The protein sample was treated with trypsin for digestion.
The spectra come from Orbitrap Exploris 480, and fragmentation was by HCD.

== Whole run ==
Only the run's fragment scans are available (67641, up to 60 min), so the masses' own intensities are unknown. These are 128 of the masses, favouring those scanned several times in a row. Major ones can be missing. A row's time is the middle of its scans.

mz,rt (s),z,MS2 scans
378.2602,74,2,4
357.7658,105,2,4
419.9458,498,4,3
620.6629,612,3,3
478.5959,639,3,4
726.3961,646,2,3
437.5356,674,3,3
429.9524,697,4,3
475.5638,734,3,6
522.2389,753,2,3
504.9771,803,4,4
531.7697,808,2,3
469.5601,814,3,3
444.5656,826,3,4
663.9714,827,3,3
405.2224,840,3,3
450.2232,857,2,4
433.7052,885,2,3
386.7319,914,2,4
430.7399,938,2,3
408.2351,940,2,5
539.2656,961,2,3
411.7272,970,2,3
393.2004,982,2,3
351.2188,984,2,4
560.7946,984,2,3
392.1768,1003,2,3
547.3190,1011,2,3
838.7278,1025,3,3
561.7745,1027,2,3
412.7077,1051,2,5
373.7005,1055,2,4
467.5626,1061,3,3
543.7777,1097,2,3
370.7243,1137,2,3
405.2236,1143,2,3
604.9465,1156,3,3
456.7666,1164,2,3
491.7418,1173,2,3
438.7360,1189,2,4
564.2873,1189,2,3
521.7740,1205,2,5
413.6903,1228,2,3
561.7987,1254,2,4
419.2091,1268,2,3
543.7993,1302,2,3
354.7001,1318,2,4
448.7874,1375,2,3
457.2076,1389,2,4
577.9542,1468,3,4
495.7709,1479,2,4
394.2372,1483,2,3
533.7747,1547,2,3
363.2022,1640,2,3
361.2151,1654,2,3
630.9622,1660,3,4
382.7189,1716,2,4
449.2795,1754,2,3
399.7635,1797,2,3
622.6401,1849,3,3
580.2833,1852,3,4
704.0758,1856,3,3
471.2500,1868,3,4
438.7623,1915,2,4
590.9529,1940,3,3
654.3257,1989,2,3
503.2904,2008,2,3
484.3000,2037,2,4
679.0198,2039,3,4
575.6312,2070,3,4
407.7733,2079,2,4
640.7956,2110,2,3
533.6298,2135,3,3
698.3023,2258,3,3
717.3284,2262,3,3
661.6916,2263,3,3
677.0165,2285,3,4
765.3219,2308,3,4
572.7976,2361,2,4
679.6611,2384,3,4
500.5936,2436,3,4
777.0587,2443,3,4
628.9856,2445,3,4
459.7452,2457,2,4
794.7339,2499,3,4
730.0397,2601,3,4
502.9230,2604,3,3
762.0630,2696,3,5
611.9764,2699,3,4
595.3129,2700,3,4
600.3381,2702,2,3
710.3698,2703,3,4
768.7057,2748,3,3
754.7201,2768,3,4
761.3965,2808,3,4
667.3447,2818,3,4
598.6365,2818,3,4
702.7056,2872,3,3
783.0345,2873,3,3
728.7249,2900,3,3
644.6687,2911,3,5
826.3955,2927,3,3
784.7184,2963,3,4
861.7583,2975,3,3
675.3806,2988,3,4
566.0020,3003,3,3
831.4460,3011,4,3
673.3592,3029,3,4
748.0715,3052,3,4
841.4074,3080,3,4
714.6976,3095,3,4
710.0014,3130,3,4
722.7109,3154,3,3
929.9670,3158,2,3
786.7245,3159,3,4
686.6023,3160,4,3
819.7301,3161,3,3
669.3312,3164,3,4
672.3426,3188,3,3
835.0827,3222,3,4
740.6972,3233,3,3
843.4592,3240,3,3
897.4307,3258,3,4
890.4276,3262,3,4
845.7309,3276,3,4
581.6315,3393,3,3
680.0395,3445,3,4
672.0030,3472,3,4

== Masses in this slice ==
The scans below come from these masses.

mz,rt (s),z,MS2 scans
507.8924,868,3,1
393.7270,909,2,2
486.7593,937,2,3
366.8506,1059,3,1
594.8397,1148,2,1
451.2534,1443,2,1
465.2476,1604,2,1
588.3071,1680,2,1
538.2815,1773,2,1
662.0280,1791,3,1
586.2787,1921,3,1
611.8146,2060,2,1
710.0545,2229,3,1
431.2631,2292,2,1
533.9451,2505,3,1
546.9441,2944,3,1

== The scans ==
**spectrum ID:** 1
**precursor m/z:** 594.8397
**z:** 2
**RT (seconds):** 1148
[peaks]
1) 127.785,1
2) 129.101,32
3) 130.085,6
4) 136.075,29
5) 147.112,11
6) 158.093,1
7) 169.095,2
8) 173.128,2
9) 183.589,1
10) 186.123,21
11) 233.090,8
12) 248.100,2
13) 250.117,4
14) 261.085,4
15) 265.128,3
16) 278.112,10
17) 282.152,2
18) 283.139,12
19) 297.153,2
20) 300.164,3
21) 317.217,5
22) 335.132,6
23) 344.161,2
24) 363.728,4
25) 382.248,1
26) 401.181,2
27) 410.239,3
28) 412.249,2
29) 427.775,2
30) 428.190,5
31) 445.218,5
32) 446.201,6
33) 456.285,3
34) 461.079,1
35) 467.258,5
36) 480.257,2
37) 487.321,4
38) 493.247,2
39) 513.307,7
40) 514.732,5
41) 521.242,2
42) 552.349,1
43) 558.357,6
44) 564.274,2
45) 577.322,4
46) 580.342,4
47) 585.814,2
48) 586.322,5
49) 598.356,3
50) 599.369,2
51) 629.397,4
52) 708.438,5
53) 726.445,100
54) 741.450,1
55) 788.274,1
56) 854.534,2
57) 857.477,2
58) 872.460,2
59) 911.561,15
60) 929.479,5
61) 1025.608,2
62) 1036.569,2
Sequence: YNGKPAAGLGIK (high)
Assigned peaks: 129.101 = y1-H2O, 130.085 = y1-NH3, 136.075 = Y immonium, 147.112 = y1, 169.095 = internal PA, 186.123 = internal GK, 250.117 = a2, 261.085 = b2-NH3, 278.112 = b2, 297.153 = internal PAAG, 300.164 = internal NGK, 317.217 = y3, 335.132 = b3, 363.728 = y8^2, 410.239 = internal PAAGL, 427.775 = y9^2, 445.218 = b4-H2O, 446.201 = b4-NH3, 456.285 = y10^2, 467.258 = internal PAAGLG, 487.321 = y5, 513.307 = y11^2, 558.357 = y6, 586.322 = parent-NH3^2, 629.397 = y7, 726.445 = y8, 854.534 = y9, 872.460 = b9, 911.561 = y10, 929.479 = b10, 1025.608 = y11

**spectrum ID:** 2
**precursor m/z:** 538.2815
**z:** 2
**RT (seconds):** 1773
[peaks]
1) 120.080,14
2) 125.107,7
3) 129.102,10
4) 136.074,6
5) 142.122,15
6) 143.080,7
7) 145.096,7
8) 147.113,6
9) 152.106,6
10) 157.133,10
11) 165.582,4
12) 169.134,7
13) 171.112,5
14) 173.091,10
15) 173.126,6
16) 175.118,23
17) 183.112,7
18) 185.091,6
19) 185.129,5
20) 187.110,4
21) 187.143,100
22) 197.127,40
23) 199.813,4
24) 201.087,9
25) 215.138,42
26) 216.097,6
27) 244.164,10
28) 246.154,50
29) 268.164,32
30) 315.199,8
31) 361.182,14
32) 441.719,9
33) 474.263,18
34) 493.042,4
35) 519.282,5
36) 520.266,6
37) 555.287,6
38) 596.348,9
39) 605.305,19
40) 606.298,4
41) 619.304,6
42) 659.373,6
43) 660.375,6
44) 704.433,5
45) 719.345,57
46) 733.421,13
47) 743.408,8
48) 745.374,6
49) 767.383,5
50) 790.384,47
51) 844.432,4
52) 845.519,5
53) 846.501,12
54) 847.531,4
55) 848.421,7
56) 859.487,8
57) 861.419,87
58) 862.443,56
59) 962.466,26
Sequence: LTAANMLDAR (high)
Assigned peaks: 143.080 = internal AA, 145.096 = internal TA-CO, 173.091 = internal TA, 175.118 = y1, 187.143 = a2, 197.127 = b2-H2O, 215.138 = b2, 246.154 = y2, 268.164 = b3-H2O, 361.182 = y3, 474.263 = y4, 605.305 = y5, 719.345 = y6, 790.384 = y7, 861.419 = y8, 962.466 = y9

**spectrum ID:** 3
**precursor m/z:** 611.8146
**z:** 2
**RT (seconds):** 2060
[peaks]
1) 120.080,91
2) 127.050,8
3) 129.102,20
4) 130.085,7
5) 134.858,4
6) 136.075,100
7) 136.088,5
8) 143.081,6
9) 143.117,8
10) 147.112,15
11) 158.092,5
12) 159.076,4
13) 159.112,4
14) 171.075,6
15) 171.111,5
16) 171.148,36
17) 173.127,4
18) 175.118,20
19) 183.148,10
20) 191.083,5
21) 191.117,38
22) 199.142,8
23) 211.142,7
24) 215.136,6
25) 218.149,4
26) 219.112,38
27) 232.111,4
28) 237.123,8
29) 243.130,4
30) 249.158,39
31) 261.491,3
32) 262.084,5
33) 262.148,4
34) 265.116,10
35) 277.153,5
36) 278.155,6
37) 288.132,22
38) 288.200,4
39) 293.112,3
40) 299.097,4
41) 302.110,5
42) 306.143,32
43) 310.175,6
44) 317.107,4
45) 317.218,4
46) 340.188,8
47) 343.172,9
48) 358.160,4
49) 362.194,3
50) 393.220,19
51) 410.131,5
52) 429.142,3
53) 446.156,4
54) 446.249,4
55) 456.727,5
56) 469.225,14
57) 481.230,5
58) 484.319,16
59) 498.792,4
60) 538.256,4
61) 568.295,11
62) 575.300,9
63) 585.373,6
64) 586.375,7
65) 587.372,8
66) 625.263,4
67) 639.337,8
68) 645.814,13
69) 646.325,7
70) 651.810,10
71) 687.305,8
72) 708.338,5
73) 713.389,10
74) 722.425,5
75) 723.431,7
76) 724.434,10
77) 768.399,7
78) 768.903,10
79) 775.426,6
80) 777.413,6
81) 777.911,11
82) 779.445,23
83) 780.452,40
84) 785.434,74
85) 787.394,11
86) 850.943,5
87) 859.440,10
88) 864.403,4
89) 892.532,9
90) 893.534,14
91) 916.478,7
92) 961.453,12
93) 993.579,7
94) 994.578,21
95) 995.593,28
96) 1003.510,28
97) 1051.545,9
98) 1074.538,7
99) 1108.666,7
Sequence: FASMPIEEVAK selected as M+1 (high)
Assigned peaks: 120.080 = F immonium, 129.102 = y1-H2O, 130.085 = y1-NH3, 147.112 = y1, 191.117 = a2, 218.149 = y2, 219.112 = b2, 288.132 = b3-H2O, 306.143 = b3, 317.218 = y3, 340.188 = internal PIE, 358.160 = internal EEV, 393.220 = y7^2, 469.225 = internal PIEE, 568.295 = internal PIEEV, 575.300 = y5, 768.399 = y7-NH3, 785.434 = y7, 916.478 = y8, 1003.510 = y9, 1074.538 = y10

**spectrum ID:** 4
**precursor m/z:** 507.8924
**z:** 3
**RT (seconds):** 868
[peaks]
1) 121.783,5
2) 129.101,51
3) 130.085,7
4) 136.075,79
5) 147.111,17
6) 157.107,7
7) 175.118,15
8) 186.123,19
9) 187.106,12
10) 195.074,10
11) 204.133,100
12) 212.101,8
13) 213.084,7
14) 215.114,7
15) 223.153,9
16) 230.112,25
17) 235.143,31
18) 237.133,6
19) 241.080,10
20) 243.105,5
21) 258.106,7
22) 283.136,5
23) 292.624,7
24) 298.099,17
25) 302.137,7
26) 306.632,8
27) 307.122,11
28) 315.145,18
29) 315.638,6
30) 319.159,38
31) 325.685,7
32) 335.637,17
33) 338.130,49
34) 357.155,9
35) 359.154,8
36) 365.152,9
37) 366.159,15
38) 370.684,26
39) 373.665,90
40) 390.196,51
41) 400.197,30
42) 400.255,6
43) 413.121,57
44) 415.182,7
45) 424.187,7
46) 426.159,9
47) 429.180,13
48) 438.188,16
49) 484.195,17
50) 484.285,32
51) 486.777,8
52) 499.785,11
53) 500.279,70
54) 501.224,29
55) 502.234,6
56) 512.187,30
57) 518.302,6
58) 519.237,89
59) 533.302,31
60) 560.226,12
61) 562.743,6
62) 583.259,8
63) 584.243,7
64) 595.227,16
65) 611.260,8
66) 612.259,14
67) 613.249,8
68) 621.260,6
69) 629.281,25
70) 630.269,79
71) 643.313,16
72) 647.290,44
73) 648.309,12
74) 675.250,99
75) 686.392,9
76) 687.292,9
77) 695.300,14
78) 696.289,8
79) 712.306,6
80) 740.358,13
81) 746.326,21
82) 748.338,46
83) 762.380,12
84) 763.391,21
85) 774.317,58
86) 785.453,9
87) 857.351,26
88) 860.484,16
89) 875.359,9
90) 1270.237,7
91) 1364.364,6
Sequence: YVHC[+57.0215]DVTQEADGK (high)
Assigned peaks: 129.101 = y1-H2O, 130.085 = y1-NH3, 136.075 = Y immonium, 147.111 = y1, 186.123 = y2-H2O, 187.106 = y2-NH3, 204.133 = y2, 212.101 = internal TQ-H2O, 230.112 = internal TQ, 235.143 = a2, 237.133 = internal VH, 258.106 = internal QE, 302.137 = y3-NH3, 315.145 = y6-H2O^2, 315.638 = y6-NH3^2, 319.159 = y3, 338.130 = b5^2, 359.154 = internal TQE, 366.159 = y7-NH3^2, 390.196 = y4, 400.197 = b3, 413.121 = internal HC[+57.0215]D, 429.180 = b7-H2O^2, 438.188 = b7^2, 501.224 = y5-H2O, 512.187 = internal VHC[+57.0215]D, 519.237 = y5, 560.226 = b4, 621.260 = y11-H2O^2, 629.281 = y6-H2O, 630.269 = y11^2, 647.290 = y6, 675.250 = b5, 746.326 = a6, 748.338 = y7, 774.317 = b6, 857.351 = b7-H2O, 875.359 = b7

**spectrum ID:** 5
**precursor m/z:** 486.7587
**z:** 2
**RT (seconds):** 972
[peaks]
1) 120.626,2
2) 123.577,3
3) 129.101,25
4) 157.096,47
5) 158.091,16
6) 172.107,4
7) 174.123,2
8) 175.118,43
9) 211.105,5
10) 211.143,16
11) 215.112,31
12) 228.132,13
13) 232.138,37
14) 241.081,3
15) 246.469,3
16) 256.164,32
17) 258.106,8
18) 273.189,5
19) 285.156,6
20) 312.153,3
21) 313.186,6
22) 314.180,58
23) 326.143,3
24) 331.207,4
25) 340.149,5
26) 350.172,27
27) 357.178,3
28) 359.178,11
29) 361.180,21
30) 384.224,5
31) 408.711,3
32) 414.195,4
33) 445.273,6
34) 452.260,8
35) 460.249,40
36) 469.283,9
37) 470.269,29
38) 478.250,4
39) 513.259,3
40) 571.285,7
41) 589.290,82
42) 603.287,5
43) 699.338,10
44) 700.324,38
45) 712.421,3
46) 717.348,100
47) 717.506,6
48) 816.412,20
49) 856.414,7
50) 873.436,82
Sequence: no peptide assigned

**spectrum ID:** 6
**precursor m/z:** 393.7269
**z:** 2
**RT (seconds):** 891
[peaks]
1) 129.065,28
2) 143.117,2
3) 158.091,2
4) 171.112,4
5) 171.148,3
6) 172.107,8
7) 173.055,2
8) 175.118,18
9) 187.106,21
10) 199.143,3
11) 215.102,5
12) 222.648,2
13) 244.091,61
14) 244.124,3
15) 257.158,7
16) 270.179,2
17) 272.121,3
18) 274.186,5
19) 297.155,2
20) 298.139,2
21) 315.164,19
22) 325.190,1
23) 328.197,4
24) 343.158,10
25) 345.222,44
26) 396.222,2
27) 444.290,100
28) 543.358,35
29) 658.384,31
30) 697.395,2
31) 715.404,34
Sequence: AGDVVAVR (high)
Assigned peaks: 129.065 = b2, 143.117 = internal VA-CO, 158.091 = y1-NH3, 171.112 = internal VA, 171.148 = internal VV-CO, 173.055 = internal GD, 175.118 = y1, 187.106 = internal DV-CO, 199.143 = internal VV, 215.102 = internal DV, 222.648 = y4^2, 244.091 = b3, 257.158 = y2-NH3, 270.179 = internal VVA, 272.121 = internal GDV, 274.186 = y2, 315.164 = a4, 328.197 = y3-NH3, 343.158 = b4, 345.222 = y3, 444.290 = y4, 543.358 = y5, 658.384 = y6, 697.395 = y7-H2O, 715.404 = y7

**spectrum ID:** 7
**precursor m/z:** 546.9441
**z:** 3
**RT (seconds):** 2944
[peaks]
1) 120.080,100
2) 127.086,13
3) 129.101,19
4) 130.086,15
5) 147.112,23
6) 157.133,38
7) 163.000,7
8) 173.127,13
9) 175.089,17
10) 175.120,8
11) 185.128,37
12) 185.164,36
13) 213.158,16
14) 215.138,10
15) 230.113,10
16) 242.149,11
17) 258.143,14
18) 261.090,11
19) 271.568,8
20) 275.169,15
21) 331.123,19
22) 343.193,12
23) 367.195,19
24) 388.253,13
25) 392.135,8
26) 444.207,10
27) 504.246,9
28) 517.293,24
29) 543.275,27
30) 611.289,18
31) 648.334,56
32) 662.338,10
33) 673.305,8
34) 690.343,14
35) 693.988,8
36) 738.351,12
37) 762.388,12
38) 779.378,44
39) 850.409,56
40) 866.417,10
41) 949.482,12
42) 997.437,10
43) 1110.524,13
Sequence: LVSNEFVAMMELQK (high)
Assigned peaks: 120.080 = F immonium, 129.101 = y1-H2O, 130.086 = y1-NH3, 147.112 = y1, 185.164 = a2, 213.158 = b2, 242.149 = internal LQ, 258.143 = y2-NH3, 261.090 = internal ME, 275.169 = y2, 331.123 = internal SNE, 388.253 = y3, 517.293 = y4, 543.275 = b5, 648.334 = y5, 673.305 = b6-NH3, 690.343 = b6, 779.378 = y6, 850.409 = y7, 949.482 = y8

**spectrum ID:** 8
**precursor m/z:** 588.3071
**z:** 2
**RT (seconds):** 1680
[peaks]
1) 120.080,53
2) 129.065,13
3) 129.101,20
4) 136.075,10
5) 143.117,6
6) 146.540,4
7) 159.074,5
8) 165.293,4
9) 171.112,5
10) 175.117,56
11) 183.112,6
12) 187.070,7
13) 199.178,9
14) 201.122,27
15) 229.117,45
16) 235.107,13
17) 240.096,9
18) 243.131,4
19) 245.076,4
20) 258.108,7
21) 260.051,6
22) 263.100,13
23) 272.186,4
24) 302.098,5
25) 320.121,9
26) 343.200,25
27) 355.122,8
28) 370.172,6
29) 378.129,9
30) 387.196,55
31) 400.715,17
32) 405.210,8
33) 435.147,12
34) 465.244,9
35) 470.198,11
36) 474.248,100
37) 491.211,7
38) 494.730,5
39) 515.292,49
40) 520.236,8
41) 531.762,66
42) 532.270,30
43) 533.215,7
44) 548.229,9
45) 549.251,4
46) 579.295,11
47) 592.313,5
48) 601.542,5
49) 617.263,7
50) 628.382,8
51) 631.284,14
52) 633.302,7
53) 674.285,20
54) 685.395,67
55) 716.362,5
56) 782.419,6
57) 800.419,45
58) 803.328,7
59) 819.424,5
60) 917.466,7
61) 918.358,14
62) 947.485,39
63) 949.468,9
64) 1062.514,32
Sequence: IDFDGIKPDR (high)
Assigned peaks: 120.080 = F immonium, 143.117 = internal GI-CO, 171.112 = internal GI, 175.117 = y1, 201.122 = a2, 229.117 = b2, 235.107 = internal DF-CO, 263.100 = internal DF, 320.121 = internal FDG, 343.200 = y6^2, 370.172 = y3-NH3, 378.129 = internal DFD, 387.196 = y3, 400.715 = y7^2, 435.147 = internal DFDG, 465.244 = y8-H2O^2, 474.248 = y8^2, 491.211 = b4, 515.292 = y4, 520.236 = a5, 531.762 = y9^2, 548.229 = b5, 579.295 = parent-H2O^2, 628.382 = y5, 685.395 = y6, 782.419 = y7-H2O, 800.419 = y7, 947.485 = y8, 1062.514 = y9

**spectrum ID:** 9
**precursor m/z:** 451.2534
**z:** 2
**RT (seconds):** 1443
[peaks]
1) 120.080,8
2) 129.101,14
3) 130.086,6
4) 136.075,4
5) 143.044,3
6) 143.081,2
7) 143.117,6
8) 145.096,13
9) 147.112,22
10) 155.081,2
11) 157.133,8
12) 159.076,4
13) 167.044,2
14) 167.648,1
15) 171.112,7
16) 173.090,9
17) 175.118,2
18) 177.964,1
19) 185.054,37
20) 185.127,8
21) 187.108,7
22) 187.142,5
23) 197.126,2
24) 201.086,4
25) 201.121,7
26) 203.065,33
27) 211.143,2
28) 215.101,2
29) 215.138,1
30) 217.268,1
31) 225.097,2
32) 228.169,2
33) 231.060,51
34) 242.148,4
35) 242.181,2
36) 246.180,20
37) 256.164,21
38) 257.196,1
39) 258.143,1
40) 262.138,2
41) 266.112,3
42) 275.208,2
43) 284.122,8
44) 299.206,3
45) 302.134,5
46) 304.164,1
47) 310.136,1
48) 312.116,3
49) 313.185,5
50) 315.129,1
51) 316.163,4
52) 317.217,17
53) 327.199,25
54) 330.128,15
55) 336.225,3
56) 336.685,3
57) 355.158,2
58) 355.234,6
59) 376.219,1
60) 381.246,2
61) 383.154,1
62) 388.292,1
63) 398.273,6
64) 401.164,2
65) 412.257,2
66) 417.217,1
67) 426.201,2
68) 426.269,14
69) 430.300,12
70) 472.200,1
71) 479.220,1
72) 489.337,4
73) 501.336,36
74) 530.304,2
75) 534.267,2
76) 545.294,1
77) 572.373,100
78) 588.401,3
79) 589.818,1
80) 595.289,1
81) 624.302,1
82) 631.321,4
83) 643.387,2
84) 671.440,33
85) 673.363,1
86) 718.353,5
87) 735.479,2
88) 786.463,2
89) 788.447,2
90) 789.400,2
Sequence: DDVAALAVK (high)
Assigned peaks: 129.101 = y1-H2O, 130.086 = y1-NH3, 143.081 = internal AA, 143.117 = internal VA-CO, 147.112 = y1, 157.133 = internal AL-CO, 171.112 = internal VA, 185.127 = internal AL, 187.108 = internal DV-CO, 203.065 = a2, 215.101 = internal DV, 228.169 = y2-H2O, 231.060 = b2, 242.148 = internal VAA, 246.180 = y2, 256.164 = internal AAL, 299.206 = y3-H2O, 302.134 = a3, 312.116 = b3-H2O, 317.217 = y3, 327.199 = internal AALA, 330.128 = b3, 336.225 = y7^2, 355.234 = internal VAAL, 383.154 = b4-H2O, 401.164 = b4, 430.300 = y4, 472.200 = b5, 501.336 = y5, 572.373 = y6, 671.440 = y7, 786.463 = y8

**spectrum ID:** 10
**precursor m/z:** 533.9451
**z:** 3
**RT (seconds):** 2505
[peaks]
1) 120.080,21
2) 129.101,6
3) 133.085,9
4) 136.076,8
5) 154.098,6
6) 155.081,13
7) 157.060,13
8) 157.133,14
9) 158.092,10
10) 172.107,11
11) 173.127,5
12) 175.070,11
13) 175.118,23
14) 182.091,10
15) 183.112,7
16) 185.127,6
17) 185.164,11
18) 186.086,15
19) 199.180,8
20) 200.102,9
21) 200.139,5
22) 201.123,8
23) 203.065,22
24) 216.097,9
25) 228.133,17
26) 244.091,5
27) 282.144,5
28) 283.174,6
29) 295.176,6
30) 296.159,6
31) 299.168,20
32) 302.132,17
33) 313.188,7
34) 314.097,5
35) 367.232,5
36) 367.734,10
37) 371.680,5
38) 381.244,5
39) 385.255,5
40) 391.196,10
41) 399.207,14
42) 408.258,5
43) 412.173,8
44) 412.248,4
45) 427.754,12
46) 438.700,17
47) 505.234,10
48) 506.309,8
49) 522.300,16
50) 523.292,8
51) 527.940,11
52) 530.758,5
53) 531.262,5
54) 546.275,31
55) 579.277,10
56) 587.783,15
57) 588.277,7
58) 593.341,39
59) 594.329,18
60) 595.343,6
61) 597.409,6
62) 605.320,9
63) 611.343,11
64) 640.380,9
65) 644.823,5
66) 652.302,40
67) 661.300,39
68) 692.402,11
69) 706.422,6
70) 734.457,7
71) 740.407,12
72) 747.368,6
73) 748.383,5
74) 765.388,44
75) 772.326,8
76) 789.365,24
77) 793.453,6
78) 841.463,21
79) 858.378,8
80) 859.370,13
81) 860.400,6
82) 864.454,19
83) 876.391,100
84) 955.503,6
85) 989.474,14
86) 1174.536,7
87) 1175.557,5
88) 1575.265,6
Sequence: QALINAISQDFSHR (high)
Assigned peaks: 120.080 = F immonium, 157.133 = internal AL-CO, 158.092 = y1-NH3, 172.107 = a2, 173.127 = internal IS-CO, 175.118 = y1, 182.091 = b2-H2O, 183.112 = internal IS-H2O, 185.127 = internal AL, 186.086 = internal NA, 200.102 = b2, 200.139 = internal IN-CO, 201.123 = internal IS, 216.097 = internal SQ, 228.133 = internal IN, 244.091 = internal QD, 295.176 = b3-H2O, 296.159 = b3-NH3, 299.168 = internal INA, 313.188 = b3, 399.207 = y3, 408.258 = b4-H2O, 438.700 = y7^2, 522.300 = b5-H2O, 527.940 = parent-H2O^3, 530.758 = y9^2, 531.262 = y9^2 M+1, 546.275 = y4, 587.783 = y10^2, 593.341 = b6-H2O, 611.343 = b6, 661.300 = y5, 706.422 = b7-H2O, 772.326 = y6-NH3, 789.365 = y6, 793.453 = b8-H2O, 858.378 = y7-H2O, 859.370 = y7-NH3, 876.391 = y7, 989.474 = y8

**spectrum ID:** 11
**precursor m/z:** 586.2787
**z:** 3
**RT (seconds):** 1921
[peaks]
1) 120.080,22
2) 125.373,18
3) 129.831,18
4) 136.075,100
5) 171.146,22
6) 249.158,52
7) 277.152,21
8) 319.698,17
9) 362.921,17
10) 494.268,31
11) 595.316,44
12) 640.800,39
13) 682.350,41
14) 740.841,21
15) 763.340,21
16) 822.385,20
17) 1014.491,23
Sequence: LYAEHEFNASTFTAR (high)
Assigned peaks: 120.080 = F immonium, 136.075 = Y immonium, 249.158 = a2, 277.152 = b2, 494.268 = y4, 595.316 = y5, 640.800 = y11^2, 682.350 = y6, 740.841 = y13^2, 1014.491 = y9

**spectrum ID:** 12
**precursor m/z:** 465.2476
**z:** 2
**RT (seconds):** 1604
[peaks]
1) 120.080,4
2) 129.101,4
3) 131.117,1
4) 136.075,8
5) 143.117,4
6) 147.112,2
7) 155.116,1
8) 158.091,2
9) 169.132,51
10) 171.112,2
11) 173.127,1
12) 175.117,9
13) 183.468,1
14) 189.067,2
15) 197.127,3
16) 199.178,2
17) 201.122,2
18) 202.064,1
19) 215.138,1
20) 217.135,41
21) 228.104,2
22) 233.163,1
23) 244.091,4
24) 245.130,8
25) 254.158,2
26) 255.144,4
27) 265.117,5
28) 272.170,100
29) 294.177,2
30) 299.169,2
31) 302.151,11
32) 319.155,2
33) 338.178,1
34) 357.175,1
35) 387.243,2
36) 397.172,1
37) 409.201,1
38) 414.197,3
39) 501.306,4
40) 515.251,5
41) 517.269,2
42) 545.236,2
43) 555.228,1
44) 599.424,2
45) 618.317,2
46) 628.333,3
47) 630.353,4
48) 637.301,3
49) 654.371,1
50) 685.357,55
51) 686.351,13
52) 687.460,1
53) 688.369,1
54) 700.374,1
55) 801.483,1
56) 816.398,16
Sequence: LMGLQDPR (fairly high)
Assigned peaks: 143.117 = internal GL-CO, 158.091 = y1-NH3, 171.112 = internal GL, 175.117 = y1, 189.067 = internal MG, 217.135 = a2, 244.091 = internal QD, 245.130 = b2, 254.158 = y2-H2O, 255.144 = y2-NH3, 272.170 = y2, 299.169 = internal GLQ, 302.151 = b3, 357.175 = internal LQD, 414.197 = internal GLQD, 515.251 = y4, 628.333 = y5, 685.357 = y6, 816.398 = y7

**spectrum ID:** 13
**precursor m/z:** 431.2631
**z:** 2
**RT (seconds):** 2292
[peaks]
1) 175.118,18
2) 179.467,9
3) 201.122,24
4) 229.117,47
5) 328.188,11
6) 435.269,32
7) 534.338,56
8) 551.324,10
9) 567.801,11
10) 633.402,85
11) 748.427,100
Sequence: IDVVFIR (high)
Assigned peaks: 175.118 = y1, 201.122 = a2, 229.117 = b2, 328.188 = b3, 435.269 = y3, 534.338 = y4, 633.402 = y5, 748.427 = y6

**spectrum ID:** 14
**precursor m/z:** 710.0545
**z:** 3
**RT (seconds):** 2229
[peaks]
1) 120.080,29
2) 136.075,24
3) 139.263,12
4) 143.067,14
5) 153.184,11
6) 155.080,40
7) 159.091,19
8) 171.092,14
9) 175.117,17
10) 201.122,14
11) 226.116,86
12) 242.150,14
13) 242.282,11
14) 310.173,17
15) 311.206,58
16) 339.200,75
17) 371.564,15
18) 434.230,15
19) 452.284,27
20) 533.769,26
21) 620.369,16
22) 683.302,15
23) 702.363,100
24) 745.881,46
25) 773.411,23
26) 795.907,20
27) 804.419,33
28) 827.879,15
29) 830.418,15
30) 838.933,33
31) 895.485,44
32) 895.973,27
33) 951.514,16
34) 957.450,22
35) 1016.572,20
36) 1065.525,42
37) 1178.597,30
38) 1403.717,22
Sequence: PGAIISVSPGAIGGFGANHHLR (fairly high)
Assigned peaks: 120.080 = F immonium, 155.080 = b2, 175.117 = y1, 201.122 = internal IS, 226.116 = b3, 242.150 = internal GAI, 311.206 = a4, 339.200 = b4, 452.284 = b5, 620.369 = b7-H2O, 702.363 = y14^2, 745.881 = y15^2, 804.419 = y7, 830.418 = y17-NH3^2, 838.933 = y17^2, 1065.525 = y10, 1178.597 = y11, 1403.717 = y14

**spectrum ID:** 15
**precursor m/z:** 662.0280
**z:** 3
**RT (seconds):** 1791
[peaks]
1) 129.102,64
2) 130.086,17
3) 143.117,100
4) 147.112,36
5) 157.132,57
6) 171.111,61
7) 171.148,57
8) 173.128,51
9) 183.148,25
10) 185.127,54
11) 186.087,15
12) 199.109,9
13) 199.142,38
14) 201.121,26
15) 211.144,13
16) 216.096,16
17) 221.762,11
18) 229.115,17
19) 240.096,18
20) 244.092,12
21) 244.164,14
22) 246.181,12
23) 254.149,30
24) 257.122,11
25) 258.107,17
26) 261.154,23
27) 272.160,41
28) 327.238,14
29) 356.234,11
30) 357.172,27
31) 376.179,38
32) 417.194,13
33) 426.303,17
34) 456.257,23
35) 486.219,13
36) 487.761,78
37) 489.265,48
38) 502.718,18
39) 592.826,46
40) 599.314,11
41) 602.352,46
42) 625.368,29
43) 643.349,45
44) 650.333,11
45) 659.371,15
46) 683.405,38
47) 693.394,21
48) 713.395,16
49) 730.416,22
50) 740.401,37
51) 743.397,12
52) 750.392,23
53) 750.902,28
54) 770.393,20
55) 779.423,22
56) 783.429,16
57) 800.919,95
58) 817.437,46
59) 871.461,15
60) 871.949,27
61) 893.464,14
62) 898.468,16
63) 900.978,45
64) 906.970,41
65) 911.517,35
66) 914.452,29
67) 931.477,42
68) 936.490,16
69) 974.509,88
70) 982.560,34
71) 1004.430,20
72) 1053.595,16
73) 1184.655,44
Sequence: K[+14.0157]VAVEQLEAANSQIDQVK (very low); alternatively KVAVE[+14.0157]QLEAANSQIDQVK (very low); alternatively KVAVEQLE[+14.0157]AANSQIDQVK (very low)
The fragments leave the site open.
Assigned peaks for the leading candidate: 129.102 = y1-H2O, 130.086 = y1-NH3, 147.112 = y1, 246.181 = y2, 257.122 = internal AAN, 456.257 = b8^2, 489.265 = y4, 602.352 = y5, 713.395 = y6-NH3, 730.416 = y6, 817.437 = y7, 871.949 = y16^2, 911.517 = b8, 914.452 = y8-NH3, 931.477 = y8, 982.560 = b9, 1053.595 = b10

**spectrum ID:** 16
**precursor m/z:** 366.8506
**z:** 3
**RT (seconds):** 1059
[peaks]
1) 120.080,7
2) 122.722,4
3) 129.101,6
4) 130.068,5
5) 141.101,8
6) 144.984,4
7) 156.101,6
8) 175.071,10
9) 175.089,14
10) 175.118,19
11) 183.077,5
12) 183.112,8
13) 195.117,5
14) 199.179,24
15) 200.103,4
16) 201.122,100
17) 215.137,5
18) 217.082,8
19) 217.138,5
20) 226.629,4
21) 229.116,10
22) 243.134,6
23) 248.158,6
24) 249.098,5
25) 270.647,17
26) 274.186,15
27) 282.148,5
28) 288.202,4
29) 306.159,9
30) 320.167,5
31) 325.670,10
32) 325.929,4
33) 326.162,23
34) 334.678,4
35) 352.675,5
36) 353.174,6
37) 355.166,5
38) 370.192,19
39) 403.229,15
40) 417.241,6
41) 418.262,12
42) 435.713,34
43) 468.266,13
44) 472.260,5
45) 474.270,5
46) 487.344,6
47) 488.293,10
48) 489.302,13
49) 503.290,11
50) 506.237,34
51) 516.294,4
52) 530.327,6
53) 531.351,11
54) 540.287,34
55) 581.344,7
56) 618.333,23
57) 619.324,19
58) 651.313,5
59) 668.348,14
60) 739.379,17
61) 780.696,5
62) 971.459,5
Sequence: DLMAQHEVR (high)
Assigned peaks: 175.118 = y1, 200.103 = internal AQ, 201.122 = a2, 229.116 = b2, 270.647 = y4^2, 274.186 = y2, 325.670 = y5-H2O^2, 326.162 = y5-NH3^2, 334.678 = y5^2, 370.192 = y6^2, 403.229 = y3, 435.713 = y7^2, 540.287 = y4, 651.313 = y5-NH3, 668.348 = y5, 739.379 = y6

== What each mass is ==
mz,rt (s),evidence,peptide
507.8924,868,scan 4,YVHC[+57.0215]DVTQEADGK
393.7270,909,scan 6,AGDVVAVR
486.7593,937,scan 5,no label
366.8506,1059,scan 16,DLMAQHEVR
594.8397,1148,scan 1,YNGKPAAGLGIK
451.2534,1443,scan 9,DDVAALAVK
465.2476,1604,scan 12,LMGLQDPR
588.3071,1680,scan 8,IDFDGIKPDR
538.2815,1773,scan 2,LTAANMLDAR
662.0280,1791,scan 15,K[+14.0157]VAVEQLEAANSQIDQVK (site uncertain)
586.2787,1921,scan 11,LYAEHEFNASTFTAR
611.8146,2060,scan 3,FASMPIEEVAK selected as M+1
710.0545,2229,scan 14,PGAIISVSPGAIGGFGANHHLR
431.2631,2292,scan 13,IDVVFIR
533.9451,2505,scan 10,QALINAISQDFSHR
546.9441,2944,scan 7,LVSNEFVAMMELQK